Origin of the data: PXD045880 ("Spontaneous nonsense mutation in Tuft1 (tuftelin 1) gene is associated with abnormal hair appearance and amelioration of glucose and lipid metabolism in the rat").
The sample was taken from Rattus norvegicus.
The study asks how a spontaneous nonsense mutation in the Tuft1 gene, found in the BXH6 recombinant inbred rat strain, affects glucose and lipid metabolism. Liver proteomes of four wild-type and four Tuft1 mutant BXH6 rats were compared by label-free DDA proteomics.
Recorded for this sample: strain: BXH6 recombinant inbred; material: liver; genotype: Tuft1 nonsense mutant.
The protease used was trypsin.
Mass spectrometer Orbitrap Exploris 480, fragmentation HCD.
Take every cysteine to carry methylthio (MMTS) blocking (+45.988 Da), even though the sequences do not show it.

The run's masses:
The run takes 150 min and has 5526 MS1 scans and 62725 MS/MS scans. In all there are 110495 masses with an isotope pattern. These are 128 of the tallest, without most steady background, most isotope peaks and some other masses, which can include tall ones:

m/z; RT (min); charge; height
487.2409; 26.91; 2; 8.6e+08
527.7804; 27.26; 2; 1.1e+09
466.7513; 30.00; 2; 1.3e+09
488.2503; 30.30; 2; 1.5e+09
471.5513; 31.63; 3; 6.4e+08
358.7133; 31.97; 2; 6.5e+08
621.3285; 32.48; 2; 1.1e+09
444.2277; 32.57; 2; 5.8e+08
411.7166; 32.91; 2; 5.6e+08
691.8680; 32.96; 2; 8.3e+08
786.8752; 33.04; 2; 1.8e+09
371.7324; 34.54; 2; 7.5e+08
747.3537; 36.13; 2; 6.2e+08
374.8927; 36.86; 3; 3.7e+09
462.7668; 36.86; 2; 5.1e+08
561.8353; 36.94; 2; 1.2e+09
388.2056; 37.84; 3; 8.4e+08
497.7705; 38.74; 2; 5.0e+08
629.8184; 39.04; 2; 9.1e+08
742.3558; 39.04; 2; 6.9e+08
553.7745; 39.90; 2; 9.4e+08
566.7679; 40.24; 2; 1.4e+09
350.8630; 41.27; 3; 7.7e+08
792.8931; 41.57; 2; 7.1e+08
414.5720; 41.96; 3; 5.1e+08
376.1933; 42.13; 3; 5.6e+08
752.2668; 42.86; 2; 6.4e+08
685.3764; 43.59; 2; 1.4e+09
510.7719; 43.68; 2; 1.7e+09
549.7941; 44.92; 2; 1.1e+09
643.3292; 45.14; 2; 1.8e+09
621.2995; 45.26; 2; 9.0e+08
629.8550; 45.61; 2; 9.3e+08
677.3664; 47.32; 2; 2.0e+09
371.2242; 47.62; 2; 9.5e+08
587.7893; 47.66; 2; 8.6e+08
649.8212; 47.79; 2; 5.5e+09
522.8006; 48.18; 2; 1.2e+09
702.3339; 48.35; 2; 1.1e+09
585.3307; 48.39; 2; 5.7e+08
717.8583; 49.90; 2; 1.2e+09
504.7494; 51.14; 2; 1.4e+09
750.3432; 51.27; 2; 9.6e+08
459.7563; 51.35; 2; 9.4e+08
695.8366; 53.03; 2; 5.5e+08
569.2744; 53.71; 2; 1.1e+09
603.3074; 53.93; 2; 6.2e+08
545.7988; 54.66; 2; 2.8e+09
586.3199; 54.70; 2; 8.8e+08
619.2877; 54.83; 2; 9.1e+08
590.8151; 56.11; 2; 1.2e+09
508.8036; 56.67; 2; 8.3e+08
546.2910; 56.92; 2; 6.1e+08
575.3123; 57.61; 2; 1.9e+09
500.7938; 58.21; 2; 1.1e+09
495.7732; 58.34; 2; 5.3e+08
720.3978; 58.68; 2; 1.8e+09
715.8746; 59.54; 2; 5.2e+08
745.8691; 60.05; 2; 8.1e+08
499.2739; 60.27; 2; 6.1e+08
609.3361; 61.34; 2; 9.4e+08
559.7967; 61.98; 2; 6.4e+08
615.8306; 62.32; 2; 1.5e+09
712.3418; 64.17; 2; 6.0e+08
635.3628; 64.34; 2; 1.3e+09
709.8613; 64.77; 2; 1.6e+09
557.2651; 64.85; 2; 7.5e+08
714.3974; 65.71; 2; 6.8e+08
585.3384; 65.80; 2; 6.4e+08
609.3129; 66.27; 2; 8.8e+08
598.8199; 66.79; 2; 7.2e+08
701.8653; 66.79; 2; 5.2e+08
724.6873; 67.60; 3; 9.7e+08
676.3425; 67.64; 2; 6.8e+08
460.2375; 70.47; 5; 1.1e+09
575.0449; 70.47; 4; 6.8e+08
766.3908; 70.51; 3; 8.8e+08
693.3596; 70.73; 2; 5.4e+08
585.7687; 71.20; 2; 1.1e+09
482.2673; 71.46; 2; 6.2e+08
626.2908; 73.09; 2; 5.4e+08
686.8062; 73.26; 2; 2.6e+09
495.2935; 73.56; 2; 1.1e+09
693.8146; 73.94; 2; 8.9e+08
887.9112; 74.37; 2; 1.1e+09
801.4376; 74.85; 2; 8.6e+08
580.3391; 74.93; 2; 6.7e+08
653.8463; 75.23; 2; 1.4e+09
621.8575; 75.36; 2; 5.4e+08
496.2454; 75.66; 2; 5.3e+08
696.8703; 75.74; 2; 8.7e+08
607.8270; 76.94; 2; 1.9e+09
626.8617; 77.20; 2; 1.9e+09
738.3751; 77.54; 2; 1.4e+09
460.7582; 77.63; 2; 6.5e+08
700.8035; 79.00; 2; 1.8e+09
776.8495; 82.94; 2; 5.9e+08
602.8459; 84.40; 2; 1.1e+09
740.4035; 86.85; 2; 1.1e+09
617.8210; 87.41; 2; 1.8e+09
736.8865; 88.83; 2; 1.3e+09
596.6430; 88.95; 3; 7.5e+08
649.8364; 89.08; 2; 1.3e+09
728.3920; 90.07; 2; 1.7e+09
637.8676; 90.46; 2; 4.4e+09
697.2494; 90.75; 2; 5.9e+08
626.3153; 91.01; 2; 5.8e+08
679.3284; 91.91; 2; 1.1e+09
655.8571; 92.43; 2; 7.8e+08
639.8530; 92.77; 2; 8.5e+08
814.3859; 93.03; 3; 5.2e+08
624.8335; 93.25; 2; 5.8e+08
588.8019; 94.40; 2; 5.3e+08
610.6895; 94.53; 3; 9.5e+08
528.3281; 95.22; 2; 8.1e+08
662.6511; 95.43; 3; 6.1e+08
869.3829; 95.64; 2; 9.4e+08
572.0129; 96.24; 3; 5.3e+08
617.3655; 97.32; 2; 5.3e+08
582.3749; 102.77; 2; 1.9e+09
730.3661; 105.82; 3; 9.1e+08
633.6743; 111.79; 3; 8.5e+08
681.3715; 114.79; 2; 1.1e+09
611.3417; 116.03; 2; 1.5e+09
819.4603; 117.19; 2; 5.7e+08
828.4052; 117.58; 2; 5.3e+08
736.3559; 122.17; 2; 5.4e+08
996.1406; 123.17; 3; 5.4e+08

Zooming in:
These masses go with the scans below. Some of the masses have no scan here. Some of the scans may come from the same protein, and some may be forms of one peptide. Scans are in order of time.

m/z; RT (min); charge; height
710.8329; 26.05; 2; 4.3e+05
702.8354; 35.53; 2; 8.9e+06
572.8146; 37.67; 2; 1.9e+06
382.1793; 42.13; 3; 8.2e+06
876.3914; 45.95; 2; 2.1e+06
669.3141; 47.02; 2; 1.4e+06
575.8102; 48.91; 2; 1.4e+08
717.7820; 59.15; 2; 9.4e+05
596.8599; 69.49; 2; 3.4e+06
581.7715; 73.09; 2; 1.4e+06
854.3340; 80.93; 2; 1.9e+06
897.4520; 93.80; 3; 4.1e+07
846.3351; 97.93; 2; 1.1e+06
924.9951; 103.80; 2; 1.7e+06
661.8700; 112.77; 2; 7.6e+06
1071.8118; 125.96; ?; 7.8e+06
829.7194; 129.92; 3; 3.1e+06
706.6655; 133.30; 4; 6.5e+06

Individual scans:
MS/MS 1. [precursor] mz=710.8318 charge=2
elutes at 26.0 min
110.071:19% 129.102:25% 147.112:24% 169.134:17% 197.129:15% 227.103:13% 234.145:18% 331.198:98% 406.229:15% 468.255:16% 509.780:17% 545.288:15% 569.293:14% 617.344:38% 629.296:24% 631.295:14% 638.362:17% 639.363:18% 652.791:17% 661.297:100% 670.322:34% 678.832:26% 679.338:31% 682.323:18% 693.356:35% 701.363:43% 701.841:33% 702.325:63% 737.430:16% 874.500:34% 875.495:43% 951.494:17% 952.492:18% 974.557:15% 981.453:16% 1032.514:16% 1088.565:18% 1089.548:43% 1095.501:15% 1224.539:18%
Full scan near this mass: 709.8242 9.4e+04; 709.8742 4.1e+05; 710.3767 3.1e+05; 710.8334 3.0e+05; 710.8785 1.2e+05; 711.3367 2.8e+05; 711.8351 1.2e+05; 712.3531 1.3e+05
Proposed peptides:
#1 VPENTMQAM[Oxidation]QQK, probability 0.50
#2 VPENTM[Oxidation]QAMQQK, probability 0.40
Identified fragments (top candidate): 129.10 y1-H2O; 147.11 y1; 169.13 a2; 197.13 b2; 629.30 y11-CH4SO(2+); 652.79 y11-NH3(2+); 661.30 y11(2+); 678.83 p-CH4SO(2+); 679.34 p-CH4SO(2+) 13C; 702.33 p-NH3(2+); 981.45 y8; 1095.50 y9; 1224.54 y10

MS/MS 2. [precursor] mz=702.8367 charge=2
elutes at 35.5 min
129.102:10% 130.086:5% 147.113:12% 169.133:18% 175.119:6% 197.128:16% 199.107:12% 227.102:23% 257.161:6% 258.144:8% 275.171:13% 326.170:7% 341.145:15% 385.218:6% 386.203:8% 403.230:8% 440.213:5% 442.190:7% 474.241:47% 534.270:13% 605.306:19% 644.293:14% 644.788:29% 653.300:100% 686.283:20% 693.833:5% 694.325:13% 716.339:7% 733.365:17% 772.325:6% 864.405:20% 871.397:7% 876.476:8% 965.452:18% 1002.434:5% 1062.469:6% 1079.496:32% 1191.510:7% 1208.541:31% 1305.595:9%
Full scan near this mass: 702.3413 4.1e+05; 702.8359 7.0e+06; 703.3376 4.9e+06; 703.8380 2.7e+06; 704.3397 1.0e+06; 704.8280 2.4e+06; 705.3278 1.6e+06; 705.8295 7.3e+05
Proposed peptides:
#1 VPENTMQAMQQK, probability 0.99
Identified fragments: 129.10 y1-H2O; 130.09 y1-NH3; 147.11 y1; 169.13 a2; 197.13 b2; 199.11 internal PE-CO; 227.10 internal PE; 257.16 y2-H2O; 258.14 y2-NH3; 275.17 y2; 326.17 b3; 341.15 internal PEN; 385.22 y3-H2O; 386.20 y3-NH3; 403.23 y3; 440.21 b4; 442.19 internal PENT; 534.27 y4; 605.31 y5; 644.29 y11-H2O(2+); 644.79 y11-NH3(2+); 653.30 y11(2+); 693.83 p-H2O(2+); 694.33 p-NH3(2+); 716.34 y6-NH3; 733.37 y6; 864.41 y7; 871.40 b8; 965.45 y8; 1002.43 b9; 1062.47 y9-NH3; 1079.50 y9; 1191.51 y10-NH3; 1208.54 y10; 1305.60 y11

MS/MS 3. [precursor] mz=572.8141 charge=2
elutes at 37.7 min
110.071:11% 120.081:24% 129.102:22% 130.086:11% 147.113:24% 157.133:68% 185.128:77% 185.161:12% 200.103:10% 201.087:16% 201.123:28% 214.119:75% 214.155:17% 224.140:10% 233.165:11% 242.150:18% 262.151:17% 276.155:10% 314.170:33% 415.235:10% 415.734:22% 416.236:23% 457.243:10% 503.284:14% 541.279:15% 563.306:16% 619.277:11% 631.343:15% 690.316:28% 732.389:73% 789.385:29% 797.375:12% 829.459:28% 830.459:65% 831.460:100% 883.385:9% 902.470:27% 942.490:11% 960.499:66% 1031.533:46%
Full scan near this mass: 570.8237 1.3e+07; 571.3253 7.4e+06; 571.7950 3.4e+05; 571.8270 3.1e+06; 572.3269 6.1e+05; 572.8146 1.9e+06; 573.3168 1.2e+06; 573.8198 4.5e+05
Proposed peptides:
#1 LAEVTQNIEK, probability 0.99
Identified fragments: 129.10 y1-H2O; 130.09 y1-NH3; 147.11 y1; 157.13 a2; 185.13 b2; 201.09 internal AE; 201.12 internal VT; 276.16 y2; 314.17 b3; 416.24 y7(2+); 457.24 internal TQNI; 503.28 y4; 631.34 y5; 732.39 y6; 831.46 y7; 942.49 y8-H2O; 960.50 y8; 1031.53 y9

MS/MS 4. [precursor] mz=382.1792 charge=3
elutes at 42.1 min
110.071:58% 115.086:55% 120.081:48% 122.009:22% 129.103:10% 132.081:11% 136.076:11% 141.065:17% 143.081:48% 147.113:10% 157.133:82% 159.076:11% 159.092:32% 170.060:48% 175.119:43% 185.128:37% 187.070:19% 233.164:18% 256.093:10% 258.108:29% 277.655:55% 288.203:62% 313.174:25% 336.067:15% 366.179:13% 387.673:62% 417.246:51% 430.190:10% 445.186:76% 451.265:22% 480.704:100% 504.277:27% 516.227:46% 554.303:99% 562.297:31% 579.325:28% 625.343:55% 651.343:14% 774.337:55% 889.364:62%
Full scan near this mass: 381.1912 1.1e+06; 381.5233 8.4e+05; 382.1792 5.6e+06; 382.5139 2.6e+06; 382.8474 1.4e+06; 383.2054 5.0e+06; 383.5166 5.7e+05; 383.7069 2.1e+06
Proposed peptides:
#1 LAADCAHELR, probability 0.99
Identified fragments: 110.07 imm H; 115.09 internal AA-CO; 143.08 internal AA; 157.13 a2; 159.08 internal AD-CO; 175.12 y1; 185.13 b2; 187.07 internal AD; 258.11 internal AAD; 277.66 y4(2+); 288.20 y2; 313.17 y5(2+); 336.07 internal ADC; 387.67 y6(2+); 417.25 y3; 445.19 y7(2+); 480.70 y8(2+); 516.23 y9(2+); 554.30 y4; 625.34 y5; 774.34 y6; 889.36 y7

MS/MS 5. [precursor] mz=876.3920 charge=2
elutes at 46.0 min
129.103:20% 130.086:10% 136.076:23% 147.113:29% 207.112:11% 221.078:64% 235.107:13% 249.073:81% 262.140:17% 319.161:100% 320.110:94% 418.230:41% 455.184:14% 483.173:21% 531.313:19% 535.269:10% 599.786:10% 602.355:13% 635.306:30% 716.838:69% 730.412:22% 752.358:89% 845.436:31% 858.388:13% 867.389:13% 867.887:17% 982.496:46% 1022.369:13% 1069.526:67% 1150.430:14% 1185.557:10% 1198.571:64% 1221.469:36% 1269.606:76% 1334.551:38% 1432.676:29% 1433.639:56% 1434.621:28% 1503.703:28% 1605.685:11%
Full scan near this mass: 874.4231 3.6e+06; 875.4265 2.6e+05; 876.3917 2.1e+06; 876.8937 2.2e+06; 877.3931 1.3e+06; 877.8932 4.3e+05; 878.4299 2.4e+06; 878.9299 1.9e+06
Proposed peptides:
#1 CVAYAESHDQALVGDK, probability 0.99
Identified fragments: 129.10 y1-H2O; 130.09 y1-NH3; 136.08 imm Y; 147.11 y1; 207.11 internal AY-CO; 221.08 a2; 235.11 internal AY; 249.07 b2; 262.14 y2; 319.16 y3; 320.11 b3; 418.23 y4; 483.17 b4; 531.31 y5; 535.27 y10(2+); 599.79 y11(2+); 602.36 y6; 635.31 y12(2+); 716.84 y13(2+); 730.41 y7; 752.36 y14(2+); 845.44 y8; 867.39 p-H2O(2+); 867.89 p-H2O(2+) 13C; 982.50 y9; 1022.37 b9; 1069.53 y10; 1150.43 b10; 1198.57 y11; 1221.47 b11; 1269.61 y12; 1334.55 b12; 1432.68 y13; 1503.70 y14

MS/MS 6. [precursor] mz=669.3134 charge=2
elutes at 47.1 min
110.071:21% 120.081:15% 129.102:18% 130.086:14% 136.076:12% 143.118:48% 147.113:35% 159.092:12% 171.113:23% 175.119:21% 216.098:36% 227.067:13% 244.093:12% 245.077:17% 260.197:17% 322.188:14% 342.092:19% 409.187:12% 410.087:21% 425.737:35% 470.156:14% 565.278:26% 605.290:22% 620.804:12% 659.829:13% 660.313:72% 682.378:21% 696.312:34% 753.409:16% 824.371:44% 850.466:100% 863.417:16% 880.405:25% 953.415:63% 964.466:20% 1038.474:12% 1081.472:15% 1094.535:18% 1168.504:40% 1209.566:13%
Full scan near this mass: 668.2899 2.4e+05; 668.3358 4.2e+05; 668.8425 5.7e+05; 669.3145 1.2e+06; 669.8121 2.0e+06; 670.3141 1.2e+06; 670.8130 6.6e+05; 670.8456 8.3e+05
Proposed peptides:
#1 QDDEPASSTFIK, probability 0.99
Identified fragments: 120.08 imm F; 129.10 y1-H2O; 130.09 y1-NH3; 147.11 y1; 216.10 a2; 227.07 b2-NH3; 244.09 b2; 245.08 internal DE; 260.20 y2; 342.09 b3-NH3; 425.74 y8(2+); 470.16 b4-H2O; 605.29 y11(2+); 660.31 p-H2O(2+); 682.38 y6; 753.41 y7; 850.47 y8; 1094.54 y10; 1209.57 y11
Likely co-fragmented peptide: GISQEQMNEFR, charge 2, m/z 669.81; its peaks: 171.11 b2; 175.12 y1; 322.19 y2; 696.31 y5; 824.37 y6; 953.42 y7; 1081.47 y8; 1168.50 y9

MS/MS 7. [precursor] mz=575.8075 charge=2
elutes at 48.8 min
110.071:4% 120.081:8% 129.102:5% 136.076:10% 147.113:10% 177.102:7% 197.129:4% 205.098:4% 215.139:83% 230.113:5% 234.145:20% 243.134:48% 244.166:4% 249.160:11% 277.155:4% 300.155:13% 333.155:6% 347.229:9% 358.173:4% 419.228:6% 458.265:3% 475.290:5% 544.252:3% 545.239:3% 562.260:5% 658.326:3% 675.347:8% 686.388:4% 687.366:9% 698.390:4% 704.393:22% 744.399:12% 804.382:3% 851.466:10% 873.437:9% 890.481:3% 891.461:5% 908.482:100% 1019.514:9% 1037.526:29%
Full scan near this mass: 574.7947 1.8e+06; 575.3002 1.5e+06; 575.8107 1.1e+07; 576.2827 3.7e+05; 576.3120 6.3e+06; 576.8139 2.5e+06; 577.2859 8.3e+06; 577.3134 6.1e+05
Proposed peptides:
#1 LEGFQTQISK, probability 0.99
Identified fragments: 120.08 imm F; 129.10 y1-H2O; 147.11 y1; 177.10 internal GF-CO; 205.10 internal GF; 215.14 a2; 230.11 internal QT; 234.15 y2; 243.13 b2; 300.16 b3; 333.16 internal GFQ; 347.23 y3; 358.17 internal QTQ; 458.27 y4-NH3; 475.29 y4; 686.39 y6-H2O; 687.37 y6-NH3; 704.39 y6; 804.38 b7; 851.47 y7; 890.48 y8-H2O; 891.46 y8-NH3; 908.48 y8; 1019.51 y9-H2O; 1037.53 y9

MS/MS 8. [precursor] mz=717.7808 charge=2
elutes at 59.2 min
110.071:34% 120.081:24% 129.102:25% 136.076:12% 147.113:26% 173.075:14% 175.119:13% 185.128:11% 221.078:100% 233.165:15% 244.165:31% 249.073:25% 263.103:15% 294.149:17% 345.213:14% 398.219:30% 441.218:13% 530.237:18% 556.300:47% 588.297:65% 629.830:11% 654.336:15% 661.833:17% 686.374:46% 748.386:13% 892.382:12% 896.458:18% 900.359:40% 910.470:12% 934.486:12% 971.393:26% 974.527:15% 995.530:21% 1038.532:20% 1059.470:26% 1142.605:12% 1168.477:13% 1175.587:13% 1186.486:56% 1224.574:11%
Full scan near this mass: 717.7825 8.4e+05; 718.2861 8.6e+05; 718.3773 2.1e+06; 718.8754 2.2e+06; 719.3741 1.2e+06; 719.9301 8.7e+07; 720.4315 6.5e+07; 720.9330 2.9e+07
Proposed peptides:
#1 CVGGTAGCDAYTPK, probability 0.90
Identified fragments: 129.10 y1-H2O; 136.08 imm Y; 147.11 y1; 221.08 a2; 244.17 y2; 249.07 b2; 345.21 y3; 900.36 y8; 971.39 y9; 1168.48 y12-H2O; 1186.49 y12
Likely co-fragmented peptide: IFHQQLEVFM[Oxidation]K, charge 2, m/z 718.38; its peaks: 294.15 y2; 398.22 b3; 441.22 y3; 654.34 b5; 896.46 b7; 910.47 y7; 995.53 b8; 1038.53 y8; 1142.61 b9; 1175.59 y9

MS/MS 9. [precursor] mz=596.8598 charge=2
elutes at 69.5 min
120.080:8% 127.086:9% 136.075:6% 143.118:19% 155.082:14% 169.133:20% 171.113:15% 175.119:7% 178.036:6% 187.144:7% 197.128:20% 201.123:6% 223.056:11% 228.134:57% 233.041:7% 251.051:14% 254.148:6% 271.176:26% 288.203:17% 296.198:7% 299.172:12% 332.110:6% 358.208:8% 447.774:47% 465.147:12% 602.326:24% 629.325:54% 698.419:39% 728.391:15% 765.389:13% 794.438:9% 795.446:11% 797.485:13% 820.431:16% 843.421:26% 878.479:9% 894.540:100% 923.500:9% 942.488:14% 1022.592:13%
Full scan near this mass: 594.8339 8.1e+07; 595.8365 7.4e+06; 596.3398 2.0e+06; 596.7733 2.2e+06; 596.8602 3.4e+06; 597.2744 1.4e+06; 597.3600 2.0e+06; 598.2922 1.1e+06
Proposed peptides:
#1 GLGAPVGALVGGPK, probability 0.90
Identified fragments: 127.09 internal GP-CO; 143.12 a2; 155.08 internal GP; 169.13 internal PV-CO; 171.11 b2; 197.13 internal PV; 228.13 b3; 254.15 internal PVG; 271.18 a4; 299.17 b4; 358.21 y4; 447.77 y10(2+); 698.42 y8; 797.49 y9; 894.54 y10; 1022.59 y12
Likely co-fragmented peptide: CTVDVPEDLR, charge 2, m/z 596.77; its peaks: 175.12 y1; 251.05 b2; 288.20 y2; 465.15 b4; 629.33 y5; 728.39 y6; 843.42 y7; 942.49 y8

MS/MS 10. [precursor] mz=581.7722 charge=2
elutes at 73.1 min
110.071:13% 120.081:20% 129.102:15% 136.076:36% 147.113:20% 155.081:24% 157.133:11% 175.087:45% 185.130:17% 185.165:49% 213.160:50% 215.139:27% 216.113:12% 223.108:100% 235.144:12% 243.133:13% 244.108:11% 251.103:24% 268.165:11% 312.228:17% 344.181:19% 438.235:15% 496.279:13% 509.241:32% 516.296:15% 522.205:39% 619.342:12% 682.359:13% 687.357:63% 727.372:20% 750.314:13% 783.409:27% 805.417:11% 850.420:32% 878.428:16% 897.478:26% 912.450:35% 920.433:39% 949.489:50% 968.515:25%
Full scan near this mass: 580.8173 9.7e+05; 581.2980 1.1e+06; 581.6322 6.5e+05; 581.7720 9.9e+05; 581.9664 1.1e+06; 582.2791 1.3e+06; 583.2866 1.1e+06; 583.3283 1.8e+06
Proposed peptides:
#1 SYETMLSFGK, probability 0.90
Identified fragments: 120.08 imm F; 129.10 y1-H2O; 136.08 imm Y; 147.11 y1; 223.11 a2; 251.10 b2; 438.24 y4; 682.36 y6; 783.41 y7; 912.45 y8

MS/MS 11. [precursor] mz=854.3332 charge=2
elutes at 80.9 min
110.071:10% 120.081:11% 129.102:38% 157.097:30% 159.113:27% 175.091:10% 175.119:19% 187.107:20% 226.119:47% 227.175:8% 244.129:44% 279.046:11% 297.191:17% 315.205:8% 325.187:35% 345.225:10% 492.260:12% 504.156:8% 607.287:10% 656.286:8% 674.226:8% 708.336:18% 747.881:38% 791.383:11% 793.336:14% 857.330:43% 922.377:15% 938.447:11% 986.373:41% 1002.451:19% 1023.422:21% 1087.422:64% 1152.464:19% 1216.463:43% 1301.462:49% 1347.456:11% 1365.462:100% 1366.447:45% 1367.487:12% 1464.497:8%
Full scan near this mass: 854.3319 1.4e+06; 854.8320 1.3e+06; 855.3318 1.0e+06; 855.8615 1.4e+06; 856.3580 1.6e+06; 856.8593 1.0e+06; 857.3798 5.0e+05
Proposed peptides:
#1 GVSVCETECTDM[Oxidation]GLR, probability 0.99
Identified fragments: 129.10 a2; 157.10 b2; 159.11 internal VS-CO; 175.12 y1; 187.11 internal VS; 226.12 b3-H2O; 244.13 b3; 279.05 internal CE; 325.19 b4-H2O; 345.23 y3; 492.26 y4; 607.29 y5; 674.23 y11-H2O(2+); 708.34 y6; 793.34 y7-CH4SO; 857.33 y7; 922.38 y8-CH4SO; 986.37 y8; 1023.42 y9-CH4SO; 1087.42 y9; 1152.46 y10-CH4SO; 1216.46 y10; 1301.46 y11-CH4SO; 1347.46 y11-H2O; 1365.46 y11

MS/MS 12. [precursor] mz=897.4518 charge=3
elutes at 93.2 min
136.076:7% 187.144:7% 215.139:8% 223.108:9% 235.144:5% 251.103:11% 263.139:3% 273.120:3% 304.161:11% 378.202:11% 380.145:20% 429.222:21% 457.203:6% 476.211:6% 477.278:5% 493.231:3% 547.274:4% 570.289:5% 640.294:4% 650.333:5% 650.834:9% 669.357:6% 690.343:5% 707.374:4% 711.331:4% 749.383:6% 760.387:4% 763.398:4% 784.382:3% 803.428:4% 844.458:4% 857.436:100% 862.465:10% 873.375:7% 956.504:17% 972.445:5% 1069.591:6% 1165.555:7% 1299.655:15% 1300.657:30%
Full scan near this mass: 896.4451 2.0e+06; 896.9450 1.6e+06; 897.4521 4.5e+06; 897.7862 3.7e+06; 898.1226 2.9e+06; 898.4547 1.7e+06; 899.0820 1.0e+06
Proposed peptides:
#1 TIYVSGQIGMDPSSGQLVPGGVAEEAK, probability 0.90
Identified fragments: 136.08 imm Y; 187.14 a2; 215.14 b2; 235.14 internal YV-CO; 263.14 internal YV; 273.12 internal SGQ; 378.20 b3; 429.22 y9(2+); 457.20 internal PSSGQ; 547.27 y5; 570.29 internal PSSGQL; 749.38 b7; 760.39 y8; 763.40 y16(2+); 844.46 b8-H2O; 857.44 y9; 862.47 b8; 956.50 y10; 1069.59 y11; 1165.56 b11

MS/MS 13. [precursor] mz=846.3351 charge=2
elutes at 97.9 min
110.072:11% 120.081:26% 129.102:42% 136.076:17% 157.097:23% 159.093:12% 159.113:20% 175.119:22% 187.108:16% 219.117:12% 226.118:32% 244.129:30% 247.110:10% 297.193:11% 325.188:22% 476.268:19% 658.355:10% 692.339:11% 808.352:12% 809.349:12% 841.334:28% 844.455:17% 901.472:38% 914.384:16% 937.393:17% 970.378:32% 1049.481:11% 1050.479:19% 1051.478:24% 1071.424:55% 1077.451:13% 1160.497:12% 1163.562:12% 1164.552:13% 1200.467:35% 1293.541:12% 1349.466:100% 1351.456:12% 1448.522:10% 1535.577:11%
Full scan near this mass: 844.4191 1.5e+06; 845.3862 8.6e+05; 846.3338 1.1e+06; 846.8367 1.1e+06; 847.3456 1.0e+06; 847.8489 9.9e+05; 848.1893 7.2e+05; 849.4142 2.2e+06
Relative to scan 11, the neutral mass is about 16.00 Da lighter. The peaks in common include that scan's b2, b3 and y1. Moved by the same mass: scan 11's y4 to 476.27, y6 to 692.34, y7 to 841.33, y8 to 970.38, y9 to 1071.42.
Proposed peptides:
#1 GVSVCETECTDMGLR, probability 0.99
Identified fragments: 129.10 a2; 157.10 b2; 159.11 internal VS-CO; 175.12 y1; 187.11 internal VS; 226.12 b3-H2O; 244.13 b3; 325.19 b4-H2O; 476.27 y4; 692.34 y6; 841.33 y7; 970.38 y8; 1071.42 y9; 1200.47 y10; 1349.47 y11; 1448.52 y12; 1535.58 y13

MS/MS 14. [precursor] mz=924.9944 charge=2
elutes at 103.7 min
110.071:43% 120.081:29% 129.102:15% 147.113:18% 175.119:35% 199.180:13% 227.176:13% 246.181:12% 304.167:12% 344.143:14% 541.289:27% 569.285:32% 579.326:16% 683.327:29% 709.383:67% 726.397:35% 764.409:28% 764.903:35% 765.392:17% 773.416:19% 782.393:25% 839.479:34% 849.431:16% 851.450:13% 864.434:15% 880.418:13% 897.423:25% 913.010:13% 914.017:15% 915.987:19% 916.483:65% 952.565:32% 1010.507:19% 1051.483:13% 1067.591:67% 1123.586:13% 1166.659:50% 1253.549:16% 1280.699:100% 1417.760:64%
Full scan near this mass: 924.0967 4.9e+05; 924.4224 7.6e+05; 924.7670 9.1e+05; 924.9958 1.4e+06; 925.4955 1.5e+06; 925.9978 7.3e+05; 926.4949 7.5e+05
Proposed peptides:
#1 FGVQHNVDIIFASFVR, probability 0.99
Identified fragments: 110.07 imm H; 120.08 imm F; 175.12 y1; 199.18 internal II-CO; 227.18 internal II; 304.17 b3; 541.29 a5; 569.29 b5; 579.33 y5; 683.33 b6; 709.38 y12(2+); 726.40 y6; 764.41 y13-H2O(2+); 764.90 y13-NH3(2+); 773.42 y13(2+); 782.39 b7; 839.48 y7; 851.45 y15(2+); 897.42 b8; 915.99 p-H2O(2+); 916.48 p-NH3(2+); 952.57 y8; 1010.51 b9; 1067.59 y9; 1123.59 b10; 1166.66 y10; 1280.70 y11; 1417.76 y12

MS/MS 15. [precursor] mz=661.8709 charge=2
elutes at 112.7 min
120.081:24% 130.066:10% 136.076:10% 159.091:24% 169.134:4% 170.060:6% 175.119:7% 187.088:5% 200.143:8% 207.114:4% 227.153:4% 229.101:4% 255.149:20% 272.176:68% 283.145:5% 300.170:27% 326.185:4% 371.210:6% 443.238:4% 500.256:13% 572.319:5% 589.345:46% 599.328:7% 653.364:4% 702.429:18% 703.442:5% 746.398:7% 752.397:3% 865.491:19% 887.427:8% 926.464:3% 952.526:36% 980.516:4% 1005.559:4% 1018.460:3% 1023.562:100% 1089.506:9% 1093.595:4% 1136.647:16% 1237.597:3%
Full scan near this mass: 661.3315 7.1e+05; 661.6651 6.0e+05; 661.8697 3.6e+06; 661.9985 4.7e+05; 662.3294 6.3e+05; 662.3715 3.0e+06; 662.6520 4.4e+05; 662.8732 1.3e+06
Proposed peptides:
#1 WLASYLPGFLR, probability 0.99
Identified fragments: 120.08 imm F; 136.08 imm Y; 159.09 imm W; 175.12 y1; 272.18 a2; 300.17 b2; 371.21 b3; 572.32 y5-NH3; 589.35 y5; 702.43 y6; 865.49 y7; 952.53 y8; 1005.56 y9-H2O; 1023.56 y9; 1136.65 y10

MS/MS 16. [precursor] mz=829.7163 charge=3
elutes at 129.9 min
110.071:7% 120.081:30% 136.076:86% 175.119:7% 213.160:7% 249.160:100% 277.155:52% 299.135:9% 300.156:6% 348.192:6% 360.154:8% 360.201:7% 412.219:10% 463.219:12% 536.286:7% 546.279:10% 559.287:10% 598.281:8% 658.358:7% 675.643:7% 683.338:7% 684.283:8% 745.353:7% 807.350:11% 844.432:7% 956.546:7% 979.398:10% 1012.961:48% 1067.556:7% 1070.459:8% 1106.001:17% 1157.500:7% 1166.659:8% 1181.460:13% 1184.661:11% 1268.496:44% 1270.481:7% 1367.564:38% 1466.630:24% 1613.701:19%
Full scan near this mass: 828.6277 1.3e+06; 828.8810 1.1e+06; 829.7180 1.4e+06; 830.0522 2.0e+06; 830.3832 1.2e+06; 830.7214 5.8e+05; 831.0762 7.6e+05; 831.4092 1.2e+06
Proposed peptides:
#1 YLADPSNLFVVSSDFCHWGQR, probability 0.99
Identified fragments: 110.07 imm H; 120.08 imm F; 136.08 imm Y; 175.12 y1; 249.16 a2; 277.16 b2; 299.14 internal PSN; 300.16 internal LAD; 348.19 b3; 360.20 y3; 412.22 internal PSNL; 463.22 b4; 546.28 y4; 559.29 internal PSNLF; 658.36 internal PSNLFV; 683.34 y5; 684.28 y11(2+); 807.35 y13(2+); 979.40 y7; 1012.96 y17(2+); 1106.00 y19(2+); 1181.46 y9; 1268.50 y10; 1367.56 y11; 1466.63 y12; 1613.70 y13

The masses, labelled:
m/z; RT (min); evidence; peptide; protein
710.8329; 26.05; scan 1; VPENTMQAM[Oxidation]QQK (site uncertain); Actn1
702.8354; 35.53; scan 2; VPENTMQAMQQK; Actn1
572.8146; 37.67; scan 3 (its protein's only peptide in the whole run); LAEVTQNIEK; Fnbp1 (rests on one peptide)
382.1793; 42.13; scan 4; LAADCAHELR; Dhrs1
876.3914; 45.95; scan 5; CVAYAESHDQALVGDK; Gbe1
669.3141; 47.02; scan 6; QDDEPASSTFIK; Mrps15
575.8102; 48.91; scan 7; LEGFQTQISK; Psme1
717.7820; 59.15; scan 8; CVGGTAGCDAYTPK; Saraf
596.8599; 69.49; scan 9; GLGAPVGALVGGPK; Tha1
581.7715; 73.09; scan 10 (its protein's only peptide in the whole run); SYETMLSFGK; Reep4 (rests on one peptide)
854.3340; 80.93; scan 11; GVSVCETECTDM[Oxidation]GLR; Mtarc2
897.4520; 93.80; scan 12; TIYVSGQIGMDPSSGQLVPGGVAEEAK; Rida
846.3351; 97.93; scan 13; GVSVCETECTDMGLR; Mtarc2
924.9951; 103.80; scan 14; FGVQHNVDIIFASFVR; Pklr
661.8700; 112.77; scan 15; WLASYLPGFLR; Dhrs1
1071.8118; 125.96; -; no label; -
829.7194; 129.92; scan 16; YLADPSNLFVVSSDFCHWGQR; Memo1
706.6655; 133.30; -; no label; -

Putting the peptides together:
- Scans 4 and 15: 2 peptides of Dehydrogenase/reductase SDR family member 1 (Dhrs1, F7F1T8). These scans cover residues 173-182 and 290-300 of its 313 residues.